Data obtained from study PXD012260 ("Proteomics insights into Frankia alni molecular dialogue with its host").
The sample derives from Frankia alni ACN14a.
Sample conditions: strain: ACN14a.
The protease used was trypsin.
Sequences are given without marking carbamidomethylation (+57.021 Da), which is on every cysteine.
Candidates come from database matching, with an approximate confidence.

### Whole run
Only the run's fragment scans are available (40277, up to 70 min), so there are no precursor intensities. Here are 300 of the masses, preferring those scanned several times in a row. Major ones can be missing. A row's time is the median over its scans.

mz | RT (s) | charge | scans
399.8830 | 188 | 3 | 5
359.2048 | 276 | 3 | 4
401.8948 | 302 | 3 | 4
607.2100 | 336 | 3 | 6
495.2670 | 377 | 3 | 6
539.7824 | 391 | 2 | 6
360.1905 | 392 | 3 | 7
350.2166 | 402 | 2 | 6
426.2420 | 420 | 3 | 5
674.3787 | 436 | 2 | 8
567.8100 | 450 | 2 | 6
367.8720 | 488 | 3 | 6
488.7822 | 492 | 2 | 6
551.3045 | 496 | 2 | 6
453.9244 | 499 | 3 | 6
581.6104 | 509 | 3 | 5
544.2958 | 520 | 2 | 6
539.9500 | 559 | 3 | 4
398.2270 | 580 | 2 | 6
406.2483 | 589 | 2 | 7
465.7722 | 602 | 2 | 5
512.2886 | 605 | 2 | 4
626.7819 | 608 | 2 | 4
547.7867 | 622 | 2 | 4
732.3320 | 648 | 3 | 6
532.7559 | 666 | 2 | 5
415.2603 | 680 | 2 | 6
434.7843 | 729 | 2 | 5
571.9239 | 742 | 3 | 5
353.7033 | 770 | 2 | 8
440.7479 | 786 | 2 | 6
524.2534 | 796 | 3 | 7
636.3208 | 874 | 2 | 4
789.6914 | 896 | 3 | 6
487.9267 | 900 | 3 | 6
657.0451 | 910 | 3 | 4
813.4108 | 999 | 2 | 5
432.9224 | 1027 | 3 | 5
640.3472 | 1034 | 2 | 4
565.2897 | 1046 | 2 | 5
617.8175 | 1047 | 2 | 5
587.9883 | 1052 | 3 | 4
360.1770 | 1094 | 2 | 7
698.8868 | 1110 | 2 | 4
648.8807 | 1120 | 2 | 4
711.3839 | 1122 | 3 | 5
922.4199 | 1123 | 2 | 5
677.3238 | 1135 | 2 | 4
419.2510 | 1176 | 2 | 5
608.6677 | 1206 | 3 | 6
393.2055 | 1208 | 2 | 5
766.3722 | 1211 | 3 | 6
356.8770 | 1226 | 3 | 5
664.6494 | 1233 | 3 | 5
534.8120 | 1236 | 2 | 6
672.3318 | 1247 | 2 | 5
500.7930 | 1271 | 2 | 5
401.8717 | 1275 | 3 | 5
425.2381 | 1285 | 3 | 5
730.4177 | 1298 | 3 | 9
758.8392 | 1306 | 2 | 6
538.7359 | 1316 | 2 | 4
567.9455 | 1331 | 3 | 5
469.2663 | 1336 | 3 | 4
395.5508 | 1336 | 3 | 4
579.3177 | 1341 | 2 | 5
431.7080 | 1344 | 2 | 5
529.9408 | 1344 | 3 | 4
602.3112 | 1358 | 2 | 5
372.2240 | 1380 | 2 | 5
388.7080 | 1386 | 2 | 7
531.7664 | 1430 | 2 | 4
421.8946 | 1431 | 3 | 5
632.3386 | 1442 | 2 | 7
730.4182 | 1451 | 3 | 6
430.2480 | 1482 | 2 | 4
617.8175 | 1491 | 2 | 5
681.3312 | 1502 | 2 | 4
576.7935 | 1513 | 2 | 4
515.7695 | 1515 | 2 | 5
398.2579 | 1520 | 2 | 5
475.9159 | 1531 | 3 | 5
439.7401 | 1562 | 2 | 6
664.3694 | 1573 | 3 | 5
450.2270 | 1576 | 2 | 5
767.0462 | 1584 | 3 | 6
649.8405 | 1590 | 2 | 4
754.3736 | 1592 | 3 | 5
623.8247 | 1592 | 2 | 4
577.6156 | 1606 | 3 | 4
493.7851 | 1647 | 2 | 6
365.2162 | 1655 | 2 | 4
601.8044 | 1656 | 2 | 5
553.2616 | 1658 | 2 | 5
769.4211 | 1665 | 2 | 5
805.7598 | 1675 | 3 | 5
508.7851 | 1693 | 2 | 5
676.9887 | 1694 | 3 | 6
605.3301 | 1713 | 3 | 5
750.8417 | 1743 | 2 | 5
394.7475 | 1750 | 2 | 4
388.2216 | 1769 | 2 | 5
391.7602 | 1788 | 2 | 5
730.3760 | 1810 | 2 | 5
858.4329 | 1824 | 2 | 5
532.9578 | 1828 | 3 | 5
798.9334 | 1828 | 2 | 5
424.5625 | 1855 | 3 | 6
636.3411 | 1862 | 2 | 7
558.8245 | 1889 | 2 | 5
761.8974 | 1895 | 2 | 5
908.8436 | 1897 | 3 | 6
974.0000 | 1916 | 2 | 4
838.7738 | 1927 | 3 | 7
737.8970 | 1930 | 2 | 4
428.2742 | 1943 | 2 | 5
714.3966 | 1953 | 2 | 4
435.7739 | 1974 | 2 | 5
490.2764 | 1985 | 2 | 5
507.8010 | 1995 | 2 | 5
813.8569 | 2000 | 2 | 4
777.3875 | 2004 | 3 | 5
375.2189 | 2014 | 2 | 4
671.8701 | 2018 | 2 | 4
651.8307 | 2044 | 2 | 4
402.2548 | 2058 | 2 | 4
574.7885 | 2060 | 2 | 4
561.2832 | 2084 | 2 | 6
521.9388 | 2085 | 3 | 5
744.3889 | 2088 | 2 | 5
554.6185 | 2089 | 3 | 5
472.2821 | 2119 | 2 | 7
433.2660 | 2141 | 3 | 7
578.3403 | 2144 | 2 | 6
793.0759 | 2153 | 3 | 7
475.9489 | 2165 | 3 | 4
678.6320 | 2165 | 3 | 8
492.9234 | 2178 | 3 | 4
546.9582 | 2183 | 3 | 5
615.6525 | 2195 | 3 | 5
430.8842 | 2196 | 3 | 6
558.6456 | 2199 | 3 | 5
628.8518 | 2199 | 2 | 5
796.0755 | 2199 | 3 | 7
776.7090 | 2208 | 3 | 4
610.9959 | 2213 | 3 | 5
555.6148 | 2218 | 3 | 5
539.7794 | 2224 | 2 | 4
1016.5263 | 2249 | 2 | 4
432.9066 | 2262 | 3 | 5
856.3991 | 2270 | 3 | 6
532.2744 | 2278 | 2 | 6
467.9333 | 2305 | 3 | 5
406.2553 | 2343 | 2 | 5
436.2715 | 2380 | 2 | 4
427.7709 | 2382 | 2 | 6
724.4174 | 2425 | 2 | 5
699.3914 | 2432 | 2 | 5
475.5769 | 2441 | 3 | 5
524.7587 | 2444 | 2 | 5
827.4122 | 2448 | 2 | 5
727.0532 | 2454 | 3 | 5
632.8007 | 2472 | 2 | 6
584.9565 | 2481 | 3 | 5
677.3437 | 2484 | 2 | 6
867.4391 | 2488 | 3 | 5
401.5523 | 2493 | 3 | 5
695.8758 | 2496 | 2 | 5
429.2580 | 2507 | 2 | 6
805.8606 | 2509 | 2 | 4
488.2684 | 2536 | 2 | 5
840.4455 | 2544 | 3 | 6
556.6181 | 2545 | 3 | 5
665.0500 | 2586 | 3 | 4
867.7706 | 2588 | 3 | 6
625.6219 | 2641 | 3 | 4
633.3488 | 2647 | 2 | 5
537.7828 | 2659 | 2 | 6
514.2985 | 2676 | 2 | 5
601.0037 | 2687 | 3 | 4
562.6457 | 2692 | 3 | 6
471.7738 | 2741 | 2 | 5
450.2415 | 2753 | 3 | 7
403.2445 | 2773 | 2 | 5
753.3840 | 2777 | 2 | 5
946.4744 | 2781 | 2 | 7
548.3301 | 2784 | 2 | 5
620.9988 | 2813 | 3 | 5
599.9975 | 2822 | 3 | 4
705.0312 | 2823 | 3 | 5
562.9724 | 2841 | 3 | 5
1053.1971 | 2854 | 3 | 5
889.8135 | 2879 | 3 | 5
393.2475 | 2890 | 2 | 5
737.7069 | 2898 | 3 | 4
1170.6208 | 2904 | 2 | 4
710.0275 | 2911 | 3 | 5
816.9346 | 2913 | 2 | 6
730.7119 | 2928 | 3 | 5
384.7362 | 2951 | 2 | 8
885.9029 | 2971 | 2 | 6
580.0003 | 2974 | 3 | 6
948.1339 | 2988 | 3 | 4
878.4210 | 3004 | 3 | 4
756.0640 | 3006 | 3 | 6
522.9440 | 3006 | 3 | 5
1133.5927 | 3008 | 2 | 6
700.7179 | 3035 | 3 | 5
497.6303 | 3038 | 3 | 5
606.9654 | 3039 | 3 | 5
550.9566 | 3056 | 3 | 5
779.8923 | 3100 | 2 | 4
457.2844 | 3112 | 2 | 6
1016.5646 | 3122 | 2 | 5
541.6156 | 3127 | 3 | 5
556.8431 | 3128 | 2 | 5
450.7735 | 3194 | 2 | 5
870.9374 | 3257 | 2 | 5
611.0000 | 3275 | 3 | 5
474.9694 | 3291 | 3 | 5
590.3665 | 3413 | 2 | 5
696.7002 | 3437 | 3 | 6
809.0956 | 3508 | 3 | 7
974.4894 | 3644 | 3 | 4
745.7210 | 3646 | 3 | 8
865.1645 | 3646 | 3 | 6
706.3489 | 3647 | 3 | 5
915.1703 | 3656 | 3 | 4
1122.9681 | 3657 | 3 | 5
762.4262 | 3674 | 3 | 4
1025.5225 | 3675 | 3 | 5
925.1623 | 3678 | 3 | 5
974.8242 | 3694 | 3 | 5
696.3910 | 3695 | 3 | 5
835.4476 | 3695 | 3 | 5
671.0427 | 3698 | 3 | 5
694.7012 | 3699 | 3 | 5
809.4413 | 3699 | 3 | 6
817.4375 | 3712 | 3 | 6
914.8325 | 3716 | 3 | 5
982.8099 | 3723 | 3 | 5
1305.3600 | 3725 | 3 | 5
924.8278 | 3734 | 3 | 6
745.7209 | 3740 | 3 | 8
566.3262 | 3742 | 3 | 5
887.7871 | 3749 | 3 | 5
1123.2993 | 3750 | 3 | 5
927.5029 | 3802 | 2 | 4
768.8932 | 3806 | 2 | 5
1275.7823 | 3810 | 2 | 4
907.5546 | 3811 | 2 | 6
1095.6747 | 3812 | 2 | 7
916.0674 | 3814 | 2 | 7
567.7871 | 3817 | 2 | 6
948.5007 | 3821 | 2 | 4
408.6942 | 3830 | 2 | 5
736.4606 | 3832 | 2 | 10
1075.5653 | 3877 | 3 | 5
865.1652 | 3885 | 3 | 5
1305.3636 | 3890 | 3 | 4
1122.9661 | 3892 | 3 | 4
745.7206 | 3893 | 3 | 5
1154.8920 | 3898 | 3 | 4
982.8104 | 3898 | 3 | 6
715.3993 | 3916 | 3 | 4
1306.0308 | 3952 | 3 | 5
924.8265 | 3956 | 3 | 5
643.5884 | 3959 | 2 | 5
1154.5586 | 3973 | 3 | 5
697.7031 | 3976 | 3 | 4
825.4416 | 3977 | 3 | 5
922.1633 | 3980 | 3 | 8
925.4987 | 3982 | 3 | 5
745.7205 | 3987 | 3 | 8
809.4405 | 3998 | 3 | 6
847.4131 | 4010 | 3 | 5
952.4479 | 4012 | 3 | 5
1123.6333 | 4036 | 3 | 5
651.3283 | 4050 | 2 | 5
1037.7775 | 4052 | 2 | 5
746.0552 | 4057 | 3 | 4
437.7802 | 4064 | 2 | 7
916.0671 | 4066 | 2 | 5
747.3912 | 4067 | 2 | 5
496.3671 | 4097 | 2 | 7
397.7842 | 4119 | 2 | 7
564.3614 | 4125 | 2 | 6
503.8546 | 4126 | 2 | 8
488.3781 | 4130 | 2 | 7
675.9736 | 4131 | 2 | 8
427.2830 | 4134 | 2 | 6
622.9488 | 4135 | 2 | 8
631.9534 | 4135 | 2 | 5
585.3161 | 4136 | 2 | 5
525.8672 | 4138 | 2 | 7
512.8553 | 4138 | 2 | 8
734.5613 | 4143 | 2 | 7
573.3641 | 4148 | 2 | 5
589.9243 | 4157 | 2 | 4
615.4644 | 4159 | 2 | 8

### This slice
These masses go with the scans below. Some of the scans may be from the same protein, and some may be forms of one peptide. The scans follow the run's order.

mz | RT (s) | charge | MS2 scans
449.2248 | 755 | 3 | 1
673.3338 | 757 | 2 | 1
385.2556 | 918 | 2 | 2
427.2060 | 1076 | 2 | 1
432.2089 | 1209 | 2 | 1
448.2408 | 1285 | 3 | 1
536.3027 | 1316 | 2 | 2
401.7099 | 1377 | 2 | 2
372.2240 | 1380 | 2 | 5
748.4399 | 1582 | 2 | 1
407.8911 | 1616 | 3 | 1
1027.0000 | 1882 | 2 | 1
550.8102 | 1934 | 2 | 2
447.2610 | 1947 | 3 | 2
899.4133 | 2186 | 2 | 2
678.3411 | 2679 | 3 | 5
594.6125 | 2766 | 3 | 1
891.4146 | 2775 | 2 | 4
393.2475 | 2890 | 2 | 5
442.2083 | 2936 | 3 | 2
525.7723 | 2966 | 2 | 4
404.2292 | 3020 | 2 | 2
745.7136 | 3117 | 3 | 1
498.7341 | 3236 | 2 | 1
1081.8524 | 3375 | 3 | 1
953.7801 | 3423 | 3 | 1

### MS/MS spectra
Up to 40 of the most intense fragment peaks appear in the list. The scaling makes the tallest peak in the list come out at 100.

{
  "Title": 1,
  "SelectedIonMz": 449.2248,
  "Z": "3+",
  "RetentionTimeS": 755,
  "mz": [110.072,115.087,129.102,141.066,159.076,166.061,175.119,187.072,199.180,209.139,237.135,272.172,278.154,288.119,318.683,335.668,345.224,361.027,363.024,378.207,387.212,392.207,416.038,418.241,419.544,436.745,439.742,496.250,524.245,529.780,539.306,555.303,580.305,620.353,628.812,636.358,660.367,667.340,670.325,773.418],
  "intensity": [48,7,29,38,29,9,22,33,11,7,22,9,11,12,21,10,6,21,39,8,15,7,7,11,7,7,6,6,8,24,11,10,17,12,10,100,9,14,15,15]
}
Putative peptide: ADTGEVHPGHGLR
Match confidence: 99%
Alternative assignments: none
Source protein: ABC transporter ATP-binding protein (FRAAL4544, Q0RH47)
Marked peaks: 110.072 = immonium H | 159.076 = a2 | 175.119 = y1 | 187.072 = b2 | 209.139 = internal VH-CO | 237.135 = internal VH | 288.119 = b3 | 318.683 = y6 2+ | 345.224 = y3 | 387.212 = y7 2+ | 436.745 = y8 2+ | 529.780 = y10 2+ | 539.306 = y5 | 580.305 = y11 2+ | 628.812 = y12-H2O 2+ | 636.358 = y6 | 773.418 = y7

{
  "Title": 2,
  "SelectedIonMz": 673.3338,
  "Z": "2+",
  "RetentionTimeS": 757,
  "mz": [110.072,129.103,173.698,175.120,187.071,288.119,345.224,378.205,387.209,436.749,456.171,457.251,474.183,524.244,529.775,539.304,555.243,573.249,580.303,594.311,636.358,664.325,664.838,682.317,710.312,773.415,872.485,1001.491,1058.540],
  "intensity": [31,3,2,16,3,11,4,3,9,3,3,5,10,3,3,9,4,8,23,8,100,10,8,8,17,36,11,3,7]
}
The same neutral mass as scan 1, in a different charge state and at about the same time. Shared peaks include scan 1's y3, y5, y6, y7, y7 2+, y8 2+, y10 2+ and y11 2+.
Putative peptide: ADTGEVHPGHGLR
Match confidence: 99%
Alternative assignments: none
Source protein: ABC transporter ATP-binding protein (FRAAL4544, Q0RH47)
Marked peaks: 110.072 = immonium H | 175.120 = y1 | 187.071 = b2 | 288.119 = b3 | 345.224 = y3 | 387.209 = y7 2+ | 436.749 = y8 2+ | 456.171 = b5-H2O | 474.183 = b5 | 529.775 = y10 2+ | 539.304 = y5 | 555.243 = b6-H2O | 573.249 = b6 | 580.303 = y11 2+ | 636.358 = y6 | 664.325 = precursor-H2O 2+ | 682.317 = a7 | 710.312 = b7 | 773.415 = y7 | 872.485 = y8 | 1058.540 = y10

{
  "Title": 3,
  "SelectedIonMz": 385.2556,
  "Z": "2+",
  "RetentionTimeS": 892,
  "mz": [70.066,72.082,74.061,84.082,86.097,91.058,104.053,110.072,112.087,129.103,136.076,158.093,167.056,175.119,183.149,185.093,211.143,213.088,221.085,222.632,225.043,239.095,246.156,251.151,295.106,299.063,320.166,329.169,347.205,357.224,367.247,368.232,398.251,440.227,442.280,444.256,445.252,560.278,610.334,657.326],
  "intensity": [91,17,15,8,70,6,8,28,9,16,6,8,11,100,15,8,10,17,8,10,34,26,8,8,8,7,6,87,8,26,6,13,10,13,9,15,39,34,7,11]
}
Putative peptide: no reliable match

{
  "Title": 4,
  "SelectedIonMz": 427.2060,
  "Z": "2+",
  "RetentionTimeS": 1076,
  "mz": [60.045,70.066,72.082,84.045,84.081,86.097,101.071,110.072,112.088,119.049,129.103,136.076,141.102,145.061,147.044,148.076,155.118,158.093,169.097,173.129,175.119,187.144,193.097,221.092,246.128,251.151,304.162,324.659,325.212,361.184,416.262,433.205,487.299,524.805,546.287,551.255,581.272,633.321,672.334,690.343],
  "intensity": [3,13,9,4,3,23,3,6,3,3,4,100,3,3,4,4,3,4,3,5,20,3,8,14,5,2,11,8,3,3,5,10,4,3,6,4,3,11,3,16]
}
Putative peptide: YGSLEER
Match confidence: 99%
Alternative assignments: none
Source protein: ABC transporter ATP-binding protein (FRAAL4544, Q0RH47)
Marked peaks: 60.045 = immonium S | 84.045 = immonium E-H2O | 86.097 = immonium L/I | 112.088 = immonium R-NH3 | 136.076 = immonium Y | 145.061 = internal GS | 158.093 = y1-NH3 | 175.119 = y1 | 193.097 = a2 | 221.092 = b2 | 304.162 = y2 | 433.205 = y3 | 546.287 = y4 | 633.321 = y5 | 672.334 = y6-H2O | 690.343 = y6

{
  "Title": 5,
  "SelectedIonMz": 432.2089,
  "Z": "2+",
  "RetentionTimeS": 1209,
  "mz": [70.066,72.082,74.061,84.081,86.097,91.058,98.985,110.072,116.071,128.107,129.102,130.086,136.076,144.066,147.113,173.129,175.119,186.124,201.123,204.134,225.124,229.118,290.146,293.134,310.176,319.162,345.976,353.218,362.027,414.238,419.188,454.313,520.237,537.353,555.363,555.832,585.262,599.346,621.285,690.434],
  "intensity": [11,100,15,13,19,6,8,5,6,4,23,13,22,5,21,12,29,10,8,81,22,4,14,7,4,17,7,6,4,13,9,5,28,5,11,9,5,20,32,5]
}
Putative peptide: (ac)-TVTTEDR
Match confidence: 99%
Alternative assignments: none
Source protein: Large ribosomal subunit protein uL5 (rplE, Q0RRQ9)
Marked peaks: 72.082 = immonium V | 74.061 = immonium T | 116.071 = a1 | 144.066 = b1 | 175.119 = y1 | 225.124 = b2-H2O | 290.146 = y2 | 419.188 = y3 | 520.237 = y4 | 621.285 = y5

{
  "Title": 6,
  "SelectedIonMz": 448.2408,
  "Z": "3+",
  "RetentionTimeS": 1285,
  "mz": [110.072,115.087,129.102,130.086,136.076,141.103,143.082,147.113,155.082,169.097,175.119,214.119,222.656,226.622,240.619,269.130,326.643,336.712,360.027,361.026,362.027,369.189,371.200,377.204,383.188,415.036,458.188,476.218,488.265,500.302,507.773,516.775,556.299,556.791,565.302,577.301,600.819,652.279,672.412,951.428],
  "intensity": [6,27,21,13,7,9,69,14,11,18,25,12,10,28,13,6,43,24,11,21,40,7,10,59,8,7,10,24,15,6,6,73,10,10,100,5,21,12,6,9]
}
Putative peptide: AAAPGTSDVELRR
Match confidence: 99%
Alternative assignments: none
Source protein: ABC transporter ATP-binding protein (FRAAL4544, Q0RH47)
Marked peaks: 115.087 = a2 | 141.103 = internal AP-CO | 143.082 = b2 | 155.082 = internal PG | 169.097 = internal AP | 175.119 = y1 | 214.119 = b3 | 222.656 = y3 2+ | 336.712 = y5 2+ | 377.204 = y10 3+ | 458.188 = internal PGTSD | 488.265 = y8 2+ | 507.773 = y9-H2O 2+ | 516.775 = y9 2+ | 556.299 = y10-H2O 2+ | 556.791 = y10-NH3 2+ | 565.302 = y10 2+ | 600.819 = y11 2+ | 672.412 = y5

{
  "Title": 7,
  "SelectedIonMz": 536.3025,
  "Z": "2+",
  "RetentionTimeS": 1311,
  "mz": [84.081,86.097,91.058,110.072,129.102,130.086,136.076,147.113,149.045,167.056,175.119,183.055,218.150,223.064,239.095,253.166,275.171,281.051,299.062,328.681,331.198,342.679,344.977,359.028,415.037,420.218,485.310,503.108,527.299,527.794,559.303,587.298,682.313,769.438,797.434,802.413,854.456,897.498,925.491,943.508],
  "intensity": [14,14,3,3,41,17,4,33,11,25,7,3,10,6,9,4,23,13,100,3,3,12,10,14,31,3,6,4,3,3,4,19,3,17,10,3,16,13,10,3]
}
Putative peptide: LREGMPIGAK
Match confidence: 99%
Alternative assignments: none
Source protein: Large ribosomal subunit protein uL5 (rplE, Q0RRQ9)
Marked peaks: 84.081 = immonium K-NH3 | 86.097 = immonium L/I | 129.102 = y1-H2O | 130.086 = y1-NH3 | 147.113 = y1 | 218.150 = y2 | 253.166 = b2-NH3 | 275.171 = y3 | 342.679 = b6 2+ | 485.310 = y5 | 527.299 = precursor-H2O 2+ | 527.794 = precursor-NH3 2+ | 559.303 = a5 | 587.298 = b5 | 769.438 = a7 | 797.434 = b7 | 802.413 = y8 | 854.456 = b8 | 897.498 = a9 | 925.491 = b9

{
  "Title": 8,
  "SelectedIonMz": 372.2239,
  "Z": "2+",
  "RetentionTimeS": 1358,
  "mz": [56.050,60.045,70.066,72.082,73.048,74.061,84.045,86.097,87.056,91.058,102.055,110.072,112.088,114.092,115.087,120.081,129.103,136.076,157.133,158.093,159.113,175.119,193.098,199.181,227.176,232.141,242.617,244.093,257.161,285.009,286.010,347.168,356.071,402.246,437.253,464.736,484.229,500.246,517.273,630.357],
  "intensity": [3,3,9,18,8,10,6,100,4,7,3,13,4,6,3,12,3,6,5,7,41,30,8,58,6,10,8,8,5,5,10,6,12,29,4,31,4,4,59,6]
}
Putative peptide: LIDGAVR
Match confidence: 80%
Alternative assignments: LLDLGGR (20%)
Another sequence also explains some of the peaks.
Source protein: Large ribosomal subunit protein uL5 (rplE, Q0RRQ9), if the peptide is right
Marked peaks, taking the likeliest candidate: 72.082 = immonium V | 86.097 = immonium L/I | 112.088 = immonium R-NH3 | 158.093 = y1-NH3 | 175.119 = y1 | 199.181 = a2 | 227.176 = b2 | 244.093 = internal DGA | 257.161 = y2-NH3 | 402.246 = y4 | 500.246 = y5-NH3 | 517.273 = y5 | 630.357 = y6

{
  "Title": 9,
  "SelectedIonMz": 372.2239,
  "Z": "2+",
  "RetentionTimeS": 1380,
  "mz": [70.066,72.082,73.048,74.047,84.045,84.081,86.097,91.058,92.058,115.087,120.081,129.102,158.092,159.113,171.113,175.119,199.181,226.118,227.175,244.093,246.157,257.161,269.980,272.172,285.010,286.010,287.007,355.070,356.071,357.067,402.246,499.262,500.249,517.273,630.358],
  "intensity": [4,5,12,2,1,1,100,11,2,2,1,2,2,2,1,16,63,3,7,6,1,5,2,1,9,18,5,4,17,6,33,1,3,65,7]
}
Putative peptide: LIDGAVR
Match confidence: 98%
Alternative assignments: none
Source protein: Large ribosomal subunit protein uL5 (rplE, Q0RRQ9)
Marked peaks: 72.082 = immonium V | 86.097 = immonium L/I | 158.092 = y1-NH3 | 171.113 = internal AV | 175.119 = y1 | 199.181 = a2 | 227.175 = b2 | 244.093 = internal DGA | 257.161 = y2-NH3 | 402.246 = y4 | 499.262 = y5-H2O | 500.249 = y5-NH3 | 517.273 = y5 | 630.358 = y6

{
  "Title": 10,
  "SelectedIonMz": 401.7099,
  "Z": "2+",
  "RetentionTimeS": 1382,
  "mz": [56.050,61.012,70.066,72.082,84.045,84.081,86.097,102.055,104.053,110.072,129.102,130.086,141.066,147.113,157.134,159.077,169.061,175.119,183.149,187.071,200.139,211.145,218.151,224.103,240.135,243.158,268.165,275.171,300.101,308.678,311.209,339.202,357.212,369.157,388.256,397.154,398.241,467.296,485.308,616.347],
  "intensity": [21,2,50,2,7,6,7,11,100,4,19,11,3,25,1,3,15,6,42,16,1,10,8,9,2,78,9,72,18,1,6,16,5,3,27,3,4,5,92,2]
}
Relative to scan 7, this peptide measures about 269.19 Da lighter. Recurring here: scan 7's y1, y2, y3 and y5.
Putative peptide: EGMPIGAK
Match confidence: 99%
Alternative assignments: none
Source protein: Large ribosomal subunit protein uL5 (rplE, Q0RRQ9)
Marked peaks: 70.066 = immonium P | 84.045 = immonium E-H2O | 84.081 = immonium K-NH3 | 86.097 = immonium L/I | 102.055 = a1 | 104.053 = immonium M | 129.102 = y1-H2O | 130.086 = y1-NH3 | 147.113 = y1 | 159.077 = a2 | 169.061 = b2-H2O | 183.149 = internal PI-CO | 187.071 = b2 | 200.139 = y2-H2O | 211.145 = internal PI | 218.151 = y2 | 243.158 = y5 2+ | 268.165 = internal PIG | 275.171 = y3 | 300.101 = b3-H2O | 308.678 = y6 2+ | 339.202 = internal PIGA | 388.256 = y4 | 397.154 = b4-H2O | 485.308 = y5 | 616.347 = y6

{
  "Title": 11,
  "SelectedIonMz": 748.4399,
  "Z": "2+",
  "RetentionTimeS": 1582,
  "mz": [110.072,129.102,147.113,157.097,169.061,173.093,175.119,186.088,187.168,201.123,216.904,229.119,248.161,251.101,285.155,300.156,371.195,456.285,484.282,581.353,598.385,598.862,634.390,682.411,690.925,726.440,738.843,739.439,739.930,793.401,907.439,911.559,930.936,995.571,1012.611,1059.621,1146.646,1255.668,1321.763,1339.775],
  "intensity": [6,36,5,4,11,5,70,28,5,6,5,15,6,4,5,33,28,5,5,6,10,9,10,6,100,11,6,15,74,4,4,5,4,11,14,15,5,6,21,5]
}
Putative peptide: DLAAITGQKPAVRR
Match confidence: 99%
Alternative assignments: none
Source protein: Large ribosomal subunit protein uL5 (rplE, Q0RRQ9)
Marked peaks: 175.119 = y1 | 186.088 = internal GQ | 201.123 = a2 | 229.119 = b2 | 300.156 = b3 | 371.195 = b4 | 456.285 = y8 2+ | 484.282 = b5 | 581.353 = y5-NH3 | 598.385 = y5 | 598.862 = y11 2+ | 634.390 = y12 2+ | 682.411 = y13-NH3 2+ | 690.925 = y13 2+ | 739.439 = precursor-H2O 2+ | 739.930 = precursor-NH3 2+ | 911.559 = y8 | 995.571 = b10 | 1012.611 = y9 | 1321.763 = b13

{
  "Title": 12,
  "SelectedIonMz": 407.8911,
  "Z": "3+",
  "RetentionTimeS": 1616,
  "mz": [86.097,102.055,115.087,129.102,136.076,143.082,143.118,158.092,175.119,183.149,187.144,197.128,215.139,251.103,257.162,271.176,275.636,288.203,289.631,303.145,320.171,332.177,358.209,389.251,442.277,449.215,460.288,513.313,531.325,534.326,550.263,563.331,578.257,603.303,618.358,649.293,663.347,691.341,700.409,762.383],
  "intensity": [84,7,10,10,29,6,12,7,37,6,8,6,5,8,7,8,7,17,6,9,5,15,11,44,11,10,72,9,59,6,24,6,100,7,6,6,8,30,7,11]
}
Putative peptide: YREEIAATLR
Match confidence: 99%
Alternative assignments: none
Source protein: Large ribosomal subunit protein uL5 (rplE, Q0RRQ9)
Marked peaks: 86.097 = immonium L/I | 102.055 = immonium E | 115.087 = internal AA-CO | 136.076 = immonium Y | 143.082 = internal AA | 158.092 = y1-NH3 | 175.119 = y1 | 187.144 = internal TL-CO | 197.128 = internal TL-H2O | 215.139 = internal TL | 257.162 = y5-H2O 2+ | 271.176 = y2-NH3 | 288.203 = y2 | 289.631 = b4 2+ | 303.145 = b2-NH3 | 320.171 = b2 | 389.251 = y3 | 442.277 = y4-H2O | 449.215 = b3 | 460.288 = y4 | 513.313 = y5-H2O | 531.325 = y5 | 550.263 = a4 | 578.257 = b4 | 663.347 = a5 | 691.341 = b5 | 762.383 = b6

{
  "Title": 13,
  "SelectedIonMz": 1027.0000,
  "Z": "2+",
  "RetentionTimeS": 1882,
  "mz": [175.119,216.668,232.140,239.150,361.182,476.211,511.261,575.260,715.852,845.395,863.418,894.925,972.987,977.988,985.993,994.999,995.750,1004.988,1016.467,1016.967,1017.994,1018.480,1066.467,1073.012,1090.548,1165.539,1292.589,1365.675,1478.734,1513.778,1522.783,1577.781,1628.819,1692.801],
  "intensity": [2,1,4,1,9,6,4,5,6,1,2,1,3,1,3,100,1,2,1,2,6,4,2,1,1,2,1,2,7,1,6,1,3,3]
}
Putative peptide: VRGM(ox)DITVVTTATTDDEGR
Match confidence: 90%
Alternative assignments: none
Source protein: Large ribosomal subunit protein uL5 (rplE, Q0RRQ9)
Marked peaks: 175.119 = y1 | 232.140 = y2 | 239.150 = b2-NH3 | 361.182 = y3 | 476.211 = y4 | 511.261 = b5-CH4SO | 575.260 = b5 | 994.999 = precursor-CH4SO 2+ | 1017.994 = precursor-H2O 2+ | 1018.480 = precursor-NH3 2+ | 1066.467 = y10 | 1165.539 = y11 | 1478.734 = y14 | 1513.778 = b15-CH4SO | 1577.781 = b15 | 1628.819 = b16-CH4SO | 1692.801 = b16

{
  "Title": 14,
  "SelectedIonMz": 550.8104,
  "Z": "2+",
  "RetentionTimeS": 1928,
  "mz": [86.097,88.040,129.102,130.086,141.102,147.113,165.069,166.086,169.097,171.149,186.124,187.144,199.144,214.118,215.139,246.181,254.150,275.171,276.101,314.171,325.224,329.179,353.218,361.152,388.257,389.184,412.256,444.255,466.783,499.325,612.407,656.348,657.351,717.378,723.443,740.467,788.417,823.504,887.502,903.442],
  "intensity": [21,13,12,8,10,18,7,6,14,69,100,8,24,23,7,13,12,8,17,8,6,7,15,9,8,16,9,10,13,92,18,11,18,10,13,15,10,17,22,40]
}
Putative peptide: NVM(ox)QIPGVVK
Match confidence: 99%
Alternative assignments: none
Source protein: Large ribosomal subunit protein uL5 (rplE, Q0RRQ9)
Marked peaks: 86.097 = immonium L/I | 129.102 = y1-H2O | 130.086 = y1-NH3 | 147.113 = y1 | 186.124 = a2 | 214.118 = b2 | 246.181 = y2 | 254.150 = internal PGV | 276.101 = internal M(ox)Q | 353.218 = internal PGVV | 361.152 = b3 | 389.184 = internal M(ox)QI | 412.256 = y8-CH4SO 2+ | 444.255 = y8 2+ | 499.325 = y5 | 612.407 = y6 | 723.443 = y7-NH3 | 740.467 = y7 | 823.504 = y8-CH4SO | 887.502 = y8
Likely co-fragmented peptide: VVDAAEELAGK (2+, m/z 551.29): 199.144 = b2 | 275.171 = y3 | 314.171 = b3 | 388.257 = y4 | 717.378 = y7 | 788.417 = y8 | 903.442 = y9

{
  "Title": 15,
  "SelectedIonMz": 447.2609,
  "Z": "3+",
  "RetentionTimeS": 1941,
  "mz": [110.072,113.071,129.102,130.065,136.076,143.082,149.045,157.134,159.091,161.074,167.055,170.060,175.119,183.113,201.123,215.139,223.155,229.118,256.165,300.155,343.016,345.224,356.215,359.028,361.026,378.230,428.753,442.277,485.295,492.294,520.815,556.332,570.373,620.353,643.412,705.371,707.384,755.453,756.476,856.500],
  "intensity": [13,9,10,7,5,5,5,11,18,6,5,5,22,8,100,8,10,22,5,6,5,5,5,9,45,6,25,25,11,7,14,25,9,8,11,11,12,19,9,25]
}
Relative to scan 11, the neutral mass is about 156.10 Da lighter. The peaks in common include that scan's b2, b3 and y1. Moved by the same mass, divided by the ion's charge: scan 11's y5 to 442.277 (y4 here), y8 to 755.453 (y7 here), y8 2+ to 378.230 (y7 2+ here), y9 to 856.500 (y8 here), y11 2+ to 520.815 (y10 2+ here).
Putative peptide: DLAAITGQKPAVR
Match confidence: 99%
Alternative assignments: none
Source protein: Large ribosomal subunit protein uL5 (rplE, Q0RRQ9)
Marked peaks: 143.082 = internal AA | 175.119 = y1 | 201.123 = a2 | 215.139 = internal IT | 229.118 = b2 | 256.165 = internal LAA | 300.155 = b3 | 345.224 = y3 | 378.230 = y7 2+ | 428.753 = y8 2+ | 442.277 = y4 | 485.295 = y9 2+ | 520.815 = y10 2+ | 556.332 = y11 2+ | 570.373 = y5 | 755.453 = y7 | 856.500 = y8

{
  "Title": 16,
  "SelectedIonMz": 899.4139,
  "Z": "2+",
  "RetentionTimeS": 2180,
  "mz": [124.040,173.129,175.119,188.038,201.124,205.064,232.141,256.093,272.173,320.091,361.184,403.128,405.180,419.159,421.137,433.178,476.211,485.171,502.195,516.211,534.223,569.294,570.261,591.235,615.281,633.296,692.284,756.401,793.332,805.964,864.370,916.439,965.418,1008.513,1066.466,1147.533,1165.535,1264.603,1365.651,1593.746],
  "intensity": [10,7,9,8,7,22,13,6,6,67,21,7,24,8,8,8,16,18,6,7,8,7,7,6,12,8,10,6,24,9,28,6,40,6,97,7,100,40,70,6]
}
Against scan 13, the neutral mass is about 255.17 Da lighter. The peaks in common include scan 13's y1, y2, y3, y4, y10 and y11. Moved by the same mass: scan 13's b5 to 320.091 (b3 here).
Putative peptide: GM(ox)DITVVTTATTDDEGR
Match confidence: 99%
Alternative assignments: none
Source protein: Large ribosomal subunit protein uL5 (rplE, Q0RRQ9)
Marked peaks: 173.129 = internal TV-CO | 175.119 = y1 | 201.124 = internal TV | 205.064 = b2 | 232.141 = y2 | 256.093 = b3-CH4SO | 320.091 = b3 | 361.184 = y3 | 405.180 = a4 | 433.178 = b4 | 476.211 = y4 | 516.211 = b5-H2O | 534.223 = b5 | 569.294 = b6-CH4SO | 591.235 = y5 | 615.281 = b6-H2O | 633.296 = b6 | 692.284 = y6 | 793.332 = y7 | 864.370 = y8 | 916.439 = b9-H2O | 965.418 = y9 | 1066.466 = y10 | 1147.533 = y11-H2O | 1165.535 = y11 | 1264.603 = y12 | 1365.651 = y13

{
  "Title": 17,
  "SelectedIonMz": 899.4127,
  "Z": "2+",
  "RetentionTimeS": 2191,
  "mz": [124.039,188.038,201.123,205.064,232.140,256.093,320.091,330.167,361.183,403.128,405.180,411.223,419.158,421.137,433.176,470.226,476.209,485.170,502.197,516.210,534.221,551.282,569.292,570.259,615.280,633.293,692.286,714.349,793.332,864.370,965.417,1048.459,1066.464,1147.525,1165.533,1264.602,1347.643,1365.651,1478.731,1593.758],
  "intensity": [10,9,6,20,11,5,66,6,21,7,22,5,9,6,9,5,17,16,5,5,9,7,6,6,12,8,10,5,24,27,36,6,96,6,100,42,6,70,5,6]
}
Same precursor as scan 16 and at about the same time. Recurring here: scan 16's y6, y7, y8, y9, y10, y11, y12 and y13.
Putative peptide: GM(ox)DITVVTTATTDDEGR
Match confidence: 99%
Alternative assignments: none
Source protein: Large ribosomal subunit protein uL5 (rplE, Q0RRQ9)
Marked peaks: 201.123 = internal TV | 205.064 = b2 | 232.140 = y2 | 256.093 = b3-CH4SO | 320.091 = b3 | 330.167 = internal DIT | 361.183 = y3 | 405.180 = a4 | 433.176 = b4 | 470.226 = b5-CH4SO | 476.209 = y4 | 516.210 = b5-H2O | 534.221 = b5 | 569.292 = b6-CH4SO | 615.280 = b6-H2O | 633.293 = b6 | 692.286 = y6 | 714.349 = b7-H2O | 793.332 = y7 | 864.370 = y8 | 965.417 = y9 | 1048.459 = y10-H2O | 1066.464 = y10 | 1147.525 = y11-H2O | 1165.533 = y11 | 1264.602 = y12 | 1347.643 = y13-H2O | 1365.651 = y13 | 1478.731 = y14 | 1593.758 = y15

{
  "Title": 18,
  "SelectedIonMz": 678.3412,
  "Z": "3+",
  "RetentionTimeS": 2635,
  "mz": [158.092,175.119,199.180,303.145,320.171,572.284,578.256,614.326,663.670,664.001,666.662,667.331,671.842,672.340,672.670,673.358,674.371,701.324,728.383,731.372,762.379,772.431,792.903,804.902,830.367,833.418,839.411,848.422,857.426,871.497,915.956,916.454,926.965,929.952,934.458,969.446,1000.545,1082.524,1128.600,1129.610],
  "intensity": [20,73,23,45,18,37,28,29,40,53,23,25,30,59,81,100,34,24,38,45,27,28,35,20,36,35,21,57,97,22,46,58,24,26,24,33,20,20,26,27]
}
Compared with scan 12, this peptide measures about 811.35 Da heavier. The peaks in common include that scan's b2, b4, b6 and y1.
Putative peptide: YREEIAATLREEFSYR
Match confidence: 99%
Alternative assignments: none
Source protein: Large ribosomal subunit protein uL5 (rplE, Q0RRQ9)
Marked peaks: 158.092 = y1-NH3 | 175.119 = y1 | 303.145 = b2-NH3 | 320.171 = b2 | 572.284 = y4 | 578.256 = b4 | 671.842 = y11 2+ | 672.340 = precursor-H2O 3+ | 672.670 = precursor-NH3 3+ | 701.324 = y5 | 728.383 = y12 2+ | 731.372 = b12 2+ | 762.379 = b6 | 792.903 = y13 2+ | 804.902 = b13 2+ | 830.367 = y6 | 833.418 = b7 | 839.411 = b14-H2O 2+ | 848.422 = b14 2+ | 857.426 = y14 2+ | 916.454 = b8-H2O | 926.965 = y15-NH3 2+ | 929.952 = b15 2+ | 934.458 = b8 | 969.446 = y7-NH3 | 1082.524 = y8-NH3

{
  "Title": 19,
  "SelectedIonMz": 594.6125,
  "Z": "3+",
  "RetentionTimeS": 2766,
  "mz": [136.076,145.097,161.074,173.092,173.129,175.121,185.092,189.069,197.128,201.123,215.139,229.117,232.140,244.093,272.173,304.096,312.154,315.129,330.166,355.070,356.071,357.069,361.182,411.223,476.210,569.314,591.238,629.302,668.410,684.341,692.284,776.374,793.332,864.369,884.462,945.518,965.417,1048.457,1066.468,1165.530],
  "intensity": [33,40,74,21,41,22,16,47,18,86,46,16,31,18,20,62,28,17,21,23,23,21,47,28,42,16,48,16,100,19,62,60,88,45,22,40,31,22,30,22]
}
Relative to scan 17, the neutral mass is about 16.00 Da lighter. Shared peaks include that scan's y3, y4, y6, y7, y8, y9, y10 and y11. Shifted by that mass: that scan's b2 to 189.069, b3 to 304.096.
Putative peptide: GMDITVVTTATTDDEGR
Match confidence: 99%
Alternative assignments: none
Source protein: Large ribosomal subunit protein uL5 (rplE, Q0RRQ9)
Marked peaks: 145.097 = internal TA-CO | 161.074 = a2 | 173.092 = internal TA | 173.129 = internal TV-CO | 175.121 = y1 | 189.069 = b2 | 197.128 = internal IT-H2O | 201.123 = internal TV | 215.139 = internal IT | 229.117 = internal DI | 232.140 = y2 | 304.096 = b3 | 312.154 = internal DIT-H2O | 330.166 = internal DIT | 361.182 = y3 | 476.210 = y4 | 591.238 = y5 | 692.284 = y6 | 793.332 = y7 | 864.369 = y8 | 965.417 = y9 | 1048.457 = y10-H2O | 1066.468 = y10 | 1165.530 = y11

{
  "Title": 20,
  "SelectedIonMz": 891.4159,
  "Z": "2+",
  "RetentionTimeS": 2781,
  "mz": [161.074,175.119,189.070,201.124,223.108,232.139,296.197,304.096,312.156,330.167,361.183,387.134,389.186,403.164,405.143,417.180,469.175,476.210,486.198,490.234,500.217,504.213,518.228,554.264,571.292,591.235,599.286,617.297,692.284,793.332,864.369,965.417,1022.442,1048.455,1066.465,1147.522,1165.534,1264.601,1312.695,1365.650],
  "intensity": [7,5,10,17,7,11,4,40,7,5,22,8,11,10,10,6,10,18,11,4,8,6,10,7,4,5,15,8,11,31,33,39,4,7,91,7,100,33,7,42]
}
Same neutral mass as scan 19, in a different charge state and at about the same time. Recurring here: that scan's y4, y5, y6, y7, y8, y9, y10 and y11.
Putative peptide: GMDITVVTTATTDDEGR
Match confidence: 99%
Alternative assignments: none
Source protein: Large ribosomal subunit protein uL5 (rplE, Q0RRQ9)
Marked peaks: 161.074 = a2 | 175.119 = y1 | 189.070 = b2 | 201.124 = internal TV | 232.139 = y2 | 304.096 = b3 | 312.156 = internal DIT-H2O | 330.167 = internal DIT | 361.183 = y3 | 389.186 = a4 | 417.180 = b4 | 476.210 = y4 | 490.234 = a5 | 500.217 = b5-H2O | 518.228 = b5 | 591.235 = y5 | 599.286 = b6-H2O | 617.297 = b6 | 692.284 = y6 | 793.332 = y7 | 864.369 = y8 | 965.417 = y9 | 1048.455 = y10-H2O | 1066.465 = y10 | 1147.522 = y11-H2O | 1165.534 = y11 | 1264.601 = y12 | 1365.650 = y13

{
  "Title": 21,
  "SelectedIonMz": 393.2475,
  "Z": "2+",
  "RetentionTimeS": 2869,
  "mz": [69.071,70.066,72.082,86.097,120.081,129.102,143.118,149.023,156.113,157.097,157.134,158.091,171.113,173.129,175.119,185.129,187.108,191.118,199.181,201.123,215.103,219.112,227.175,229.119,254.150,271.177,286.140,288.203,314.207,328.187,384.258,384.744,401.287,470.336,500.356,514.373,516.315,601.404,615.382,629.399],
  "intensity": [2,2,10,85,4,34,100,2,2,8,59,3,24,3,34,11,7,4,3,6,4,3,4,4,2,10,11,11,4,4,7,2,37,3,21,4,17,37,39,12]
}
Putative peptide: GLDVLLR
Match confidence: 99%
Alternative assignments: none
Source protein: ABC transporter ATP-binding protein (FRAAL4544, Q0RH47)
Marked peaks: 72.082 = immonium V | 86.097 = immonium L/I | 143.118 = a2 | 158.091 = y1-NH3 | 171.113 = b2 | 175.119 = y1 | 187.108 = internal DV-CO | 199.181 = internal LL-CO | 201.123 = internal LD-CO | 215.103 = internal DV | 227.175 = internal LL | 229.119 = internal LD | 271.177 = y2-NH3 | 286.140 = b3 | 288.203 = y2 | 328.187 = internal LDV | 384.258 = y3-NH3 | 401.287 = y3 | 500.356 = y4 | 615.382 = y5

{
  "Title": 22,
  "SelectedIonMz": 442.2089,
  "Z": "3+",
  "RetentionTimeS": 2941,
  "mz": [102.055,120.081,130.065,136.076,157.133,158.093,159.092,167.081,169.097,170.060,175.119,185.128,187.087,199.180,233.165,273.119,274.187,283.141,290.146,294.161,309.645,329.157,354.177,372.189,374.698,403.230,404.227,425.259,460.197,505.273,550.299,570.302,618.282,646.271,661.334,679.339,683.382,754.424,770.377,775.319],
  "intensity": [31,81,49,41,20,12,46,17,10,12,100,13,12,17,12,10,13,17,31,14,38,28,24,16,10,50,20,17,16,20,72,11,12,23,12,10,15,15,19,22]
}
Putative peptide: GDRMWEFLDR
Match confidence: 99%
Alternative assignments: none
Source protein: Large ribosomal subunit protein uL5 (rplE, Q0RRQ9)
Marked peaks: 102.055 = immonium E | 120.081 = immonium F | 158.093 = y1-NH3 | 159.092 = immonium W | 175.119 = y1 | 273.119 = y2-NH3 | 290.146 = y2 | 329.157 = b3 | 403.230 = y3 | 460.197 = b4 | 550.299 = y4 | 618.282 = a5 | 646.271 = b5 | 661.334 = y5-H2O | 679.339 = y5 | 775.319 = b6

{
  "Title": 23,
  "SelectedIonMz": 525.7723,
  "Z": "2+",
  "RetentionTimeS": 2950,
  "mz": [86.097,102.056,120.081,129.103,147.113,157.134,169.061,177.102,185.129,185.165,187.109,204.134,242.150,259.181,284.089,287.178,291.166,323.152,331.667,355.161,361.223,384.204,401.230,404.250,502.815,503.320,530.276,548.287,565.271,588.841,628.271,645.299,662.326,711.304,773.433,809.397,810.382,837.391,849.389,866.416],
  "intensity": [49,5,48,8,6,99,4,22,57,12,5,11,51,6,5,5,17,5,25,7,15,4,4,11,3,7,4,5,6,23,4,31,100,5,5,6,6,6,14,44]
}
Putative peptide: ALGFPFREN
Match confidence: 99%
Alternative assignments: none
Source protein: Large ribosomal subunit protein uL5 (rplE, Q0RRQ9)
Marked peaks: 86.097 = immonium L/I | 102.056 = immonium E | 120.081 = immonium F | 157.134 = a2 | 185.129 = b2 | 242.150 = b3 | 323.152 = y5-NH3 2+ | 331.667 = y5 2+ | 401.230 = internal PFR | 530.276 = internal PFRE | 565.271 = y4 | 645.299 = y5-NH3 | 662.326 = y5 | 809.397 = y6 | 849.389 = y7-NH3 | 866.416 = y7

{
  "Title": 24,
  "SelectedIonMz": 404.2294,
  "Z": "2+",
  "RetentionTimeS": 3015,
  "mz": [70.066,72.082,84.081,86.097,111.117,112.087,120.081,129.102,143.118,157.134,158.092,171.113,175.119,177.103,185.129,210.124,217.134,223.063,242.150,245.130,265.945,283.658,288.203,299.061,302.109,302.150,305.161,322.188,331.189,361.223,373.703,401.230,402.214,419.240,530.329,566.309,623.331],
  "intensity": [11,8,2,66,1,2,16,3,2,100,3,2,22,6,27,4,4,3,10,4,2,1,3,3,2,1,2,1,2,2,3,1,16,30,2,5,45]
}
Relative to scan 23, this peptide measures about 243.09 Da lighter. Shared peaks include scan 23's b2 and b3. Moved by the same mass: scan 23's y4 to 322.188 (y2 here), y5 to 419.240 (y3 here), y6 to 566.309 (y4 here), y7 to 623.331 (y5 here).
Putative peptide: ALGFPFR
Match confidence: 99%
Alternative assignments: none
Source protein: Large ribosomal subunit protein uL5 (rplE, Q0RRQ9)
Marked peaks: 70.066 = immonium P | 86.097 = immonium L/I | 112.087 = immonium R-NH3 | 120.081 = immonium F | 143.118 = internal LG-CO | 157.134 = a2 | 158.092 = y1-NH3 | 171.113 = internal LG | 175.119 = y1 | 185.129 = b2 | 217.134 = internal FP-CO | 242.150 = b3 | 245.130 = internal FP | 283.658 = y4 2+ | 302.150 = internal GFP | 305.161 = y2-NH3 | 322.188 = y2 | 401.230 = y3-H2O | 402.214 = y3-NH3 | 419.240 = y3 | 566.309 = y4 | 623.331 = y5

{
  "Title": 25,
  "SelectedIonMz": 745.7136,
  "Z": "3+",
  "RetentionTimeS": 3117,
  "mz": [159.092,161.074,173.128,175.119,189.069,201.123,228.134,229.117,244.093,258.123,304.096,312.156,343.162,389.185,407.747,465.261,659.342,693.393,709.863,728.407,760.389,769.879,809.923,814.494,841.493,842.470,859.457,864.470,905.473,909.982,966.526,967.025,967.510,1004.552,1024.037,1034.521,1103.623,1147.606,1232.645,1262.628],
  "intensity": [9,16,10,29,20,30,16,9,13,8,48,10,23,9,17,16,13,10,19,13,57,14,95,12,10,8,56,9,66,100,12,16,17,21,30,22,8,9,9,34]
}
Compared with scan 20, this peptide measures about 453.30 Da heavier. The peaks in common include scan 20's b2, b3 and y1. Moved by the same mass: that scan's y3 to 814.494 (y7 here).
Putative peptide: GMDITVVTTATTDDEGRALLR
Match confidence: 99%
Alternative assignments: none
Source protein: Large ribosomal subunit protein uL5 (rplE, Q0RRQ9)
Marked peaks: 161.074 = a2 | 173.128 = internal TV-CO | 175.119 = y1 | 189.069 = b2 | 201.123 = internal TV | 229.117 = internal DI | 304.096 = b3 | 407.747 = y7 2+ | 465.261 = y8 2+ | 659.342 = y12 2+ | 709.863 = y13 2+ | 760.389 = y14 2+ | 809.923 = y15 2+ | 814.494 = y7 | 859.457 = y16 2+ | 909.982 = y17 2+ | 966.526 = y18 2+ | 967.025 = y18 2+ M+1 | 1024.037 = y19 2+
Likely co-fragmented peptide: VQDLEPDELLYR (2+, m/z 745.39): 228.134 = b2 | 343.162 = b3 | 693.393 = y5 | 905.473 = y7 | 1034.521 = y8 | 1147.606 = y9 | 1262.628 = y10

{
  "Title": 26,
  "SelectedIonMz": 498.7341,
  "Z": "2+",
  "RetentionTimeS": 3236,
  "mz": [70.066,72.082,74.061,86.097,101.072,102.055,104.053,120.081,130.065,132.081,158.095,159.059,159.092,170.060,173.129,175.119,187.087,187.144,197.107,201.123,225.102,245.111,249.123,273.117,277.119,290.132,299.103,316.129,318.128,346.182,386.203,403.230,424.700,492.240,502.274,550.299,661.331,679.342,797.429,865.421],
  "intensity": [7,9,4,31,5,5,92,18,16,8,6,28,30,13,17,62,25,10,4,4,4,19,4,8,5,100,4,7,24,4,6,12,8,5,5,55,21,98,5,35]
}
Against scan 22, this peptide measures about 328.15 Da lighter. The peaks in common include scan 22's y1, y3, y4 and y5. Moved by the same mass: scan 22's b5 to 318.128 (b2 here).
Putative peptide: MWEFLDR
Match confidence: 99%
Alternative assignments: none
Source protein: Large ribosomal subunit protein uL5 (rplE, Q0RRQ9)
Marked peaks: 86.097 = immonium L/I | 102.055 = immonium E | 104.053 = immonium M | 120.081 = immonium F | 158.095 = y1-NH3 | 159.092 = immonium W | 175.119 = y1 | 249.123 = internal EF-CO | 273.117 = y2-NH3 | 277.119 = internal EF | 290.132 = a2 | 316.129 = internal WE | 318.128 = b2 | 386.203 = y3-NH3 | 403.230 = y3 | 424.700 = y6-NH3 2+ | 550.299 = y4 | 661.331 = y5-H2O | 679.342 = y5 | 865.421 = y6

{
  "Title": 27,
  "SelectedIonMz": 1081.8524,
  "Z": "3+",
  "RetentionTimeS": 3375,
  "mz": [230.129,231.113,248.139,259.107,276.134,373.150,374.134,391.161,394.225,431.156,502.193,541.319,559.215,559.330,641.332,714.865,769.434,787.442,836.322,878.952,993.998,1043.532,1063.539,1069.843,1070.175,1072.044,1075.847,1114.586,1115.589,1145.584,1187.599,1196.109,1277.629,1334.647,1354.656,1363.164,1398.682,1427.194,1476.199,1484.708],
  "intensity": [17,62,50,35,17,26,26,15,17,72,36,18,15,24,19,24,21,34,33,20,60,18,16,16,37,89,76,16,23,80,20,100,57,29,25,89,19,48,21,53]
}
Putative peptide: QFDGAGNYTFGVTEQSIFHEIDIDRIDR
Match confidence: 99%
Alternative assignments: none
Source protein: Large ribosomal subunit protein uL5 (rplE, Q0RRQ9)
Marked peaks: 248.139 = a2 | 259.107 = b2-NH3 | 276.134 = b2 | 373.150 = b3-H2O | 374.134 = b3-NH3 | 391.161 = b3 | 394.225 = y6 2+ | 431.156 = b4-NH3 | 502.193 = b5-NH3 | 541.319 = y4-H2O | 559.215 = b6-NH3 | 559.330 = y4 | 641.332 = y10 2+ | 714.865 = y11 2+ | 769.434 = y6-H2O | 787.442 = y6 | 836.322 = b8-NH3 | 878.952 = y14 2+ | 993.998 = y16 2+ | 1043.532 = y17 2+ | 1063.539 = y18-NH3 2+ | 1072.044 = y18 2+ | 1075.847 = precursor-H2O 3+ | 1145.584 = y19 2+ | 1196.109 = y20 2+ | 1277.629 = y21 2+ | 1334.647 = y22 2+ | 1354.656 = y23-NH3 2+ | 1363.164 = y23 2+ | 1398.682 = y24 2+ | 1427.194 = y25 2+ | 1476.199 = y26-NH3 2+ | 1484.708 = y26 2+

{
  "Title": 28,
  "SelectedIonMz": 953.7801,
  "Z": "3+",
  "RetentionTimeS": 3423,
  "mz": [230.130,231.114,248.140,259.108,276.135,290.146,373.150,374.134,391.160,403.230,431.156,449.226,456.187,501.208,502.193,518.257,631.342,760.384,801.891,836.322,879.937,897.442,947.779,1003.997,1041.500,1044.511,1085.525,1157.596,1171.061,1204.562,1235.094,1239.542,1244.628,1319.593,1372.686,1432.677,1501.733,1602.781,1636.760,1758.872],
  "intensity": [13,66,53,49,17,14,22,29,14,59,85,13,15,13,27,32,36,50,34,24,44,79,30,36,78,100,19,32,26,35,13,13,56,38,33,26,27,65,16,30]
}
Against scan 27, this peptide measures about 384.22 Da lighter. Shared peaks include scan 27's b2 and b3. Shifted by that mass, divided by the ion's charge: that scan's y6 to 403.230 (y3 here), y10 2+ to 449.226 (y7 2+ here), y16 2+ to 801.891 (y13 2+ here), y18 2+ to 879.937 (y15 2+ here), y20 2+ to 1003.997 (y17 2+ here).
Putative peptide: QFDGAGNYTFGVTEQSIFHEIDIDR
Match confidence: 99%
Alternative assignments: none
Source protein: Large ribosomal subunit protein uL5 (rplE, Q0RRQ9)
Marked peaks: 248.140 = a2 | 259.108 = b2-NH3 | 276.135 = b2 | 290.146 = y2 | 373.150 = b3-H2O | 374.134 = b3-NH3 | 391.160 = b3 | 403.230 = y3 | 431.156 = b4-NH3 | 449.226 = y7 2+ | 501.208 = b5-H2O | 502.193 = b5-NH3 | 518.257 = y4 | 631.342 = y5 | 760.384 = y6 | 801.891 = y13 2+ | 836.322 = b8-NH3 | 879.937 = y15 2+ | 897.442 = y7 | 947.779 = precursor-H2O 3+ | 1003.997 = y17 2+ | 1044.511 = y8 | 1085.525 = y18 2+ | 1157.596 = y9 | 1171.061 = y20 2+ | 1235.094 = y22 2+ | 1239.542 = b12-H2O | 1244.628 = y10 | 1372.686 = y11 | 1501.733 = y12 | 1602.781 = y13 | 1758.872 = y15

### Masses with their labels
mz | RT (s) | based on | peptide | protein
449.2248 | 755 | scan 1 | ADTGEVHPGHGLR | ABC transporter ATP-binding protein (Q0RH47)
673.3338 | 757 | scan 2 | ADTGEVHPGHGLR | ABC transporter ATP-binding protein (Q0RH47)
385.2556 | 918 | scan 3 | unassigned | -
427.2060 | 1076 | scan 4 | YGSLEER | ABC transporter ATP-binding protein (Q0RH47)
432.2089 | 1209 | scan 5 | (ac)-TVTTEDR | rplE
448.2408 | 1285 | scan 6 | AAAPGTSDVELRR | ABC transporter ATP-binding protein (Q0RH47)
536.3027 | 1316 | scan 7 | LREGMPIGAK | rplE
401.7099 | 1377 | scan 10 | EGMPIGAK | rplE
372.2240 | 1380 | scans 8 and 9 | LIDGAVR | rplE
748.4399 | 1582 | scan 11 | DLAAITGQKPAVRR | rplE
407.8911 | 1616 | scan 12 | YREEIAATLR | rplE
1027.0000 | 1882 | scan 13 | VRGM(ox)DITVVTTATTDDEGR | rplE
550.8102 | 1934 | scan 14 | NVM(ox)QIPGVVK | rplE
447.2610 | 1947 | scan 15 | DLAAITGQKPAVR | rplE
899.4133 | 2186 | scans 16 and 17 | GM(ox)DITVVTTATTDDEGR | rplE
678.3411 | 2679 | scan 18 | YREEIAATLREEFSYR | rplE
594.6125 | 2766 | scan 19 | GMDITVVTTATTDDEGR | rplE
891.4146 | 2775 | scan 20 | GMDITVVTTATTDDEGR | rplE
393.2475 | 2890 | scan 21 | GLDVLLR | ABC transporter ATP-binding protein (Q0RH47)
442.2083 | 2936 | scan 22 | GDRMWEFLDR | rplE
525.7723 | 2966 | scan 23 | ALGFPFREN | rplE
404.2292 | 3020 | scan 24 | ALGFPFR | rplE
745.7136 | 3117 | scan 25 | GMDITVVTTATTDDEGRALLR | rplE
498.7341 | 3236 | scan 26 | MWEFLDR | rplE
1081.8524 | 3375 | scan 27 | QFDGAGNYTFGVTEQSIFHEIDIDRIDR | rplE
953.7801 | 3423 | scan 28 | QFDGAGNYTFGVTEQSIFHEIDIDR | rplE

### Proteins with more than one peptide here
- Scans 1, 2, 4, 6 and 21: 4 peptides of ABC transporter ATP-binding protein (FRAAL4544, Q0RH47). These scans cover residues 89-95, 120-126, 382-394 and 417-429 of its 537 residues.
- Scans 5, 7, 9, 10, 11, 12, 13, 14, 15, 16, 17, 18, 19, 20, 22, 23, 24, 25, 26, 27 and 28: 18 peptides of Large ribosomal subunit protein uL5 (rplE, Q0RRQ9). These scans cover residues 2-8, 22-47, 63-83, 93-102, 107-116 and 135-194 of its 194 residues. Scan 8 may belong here too.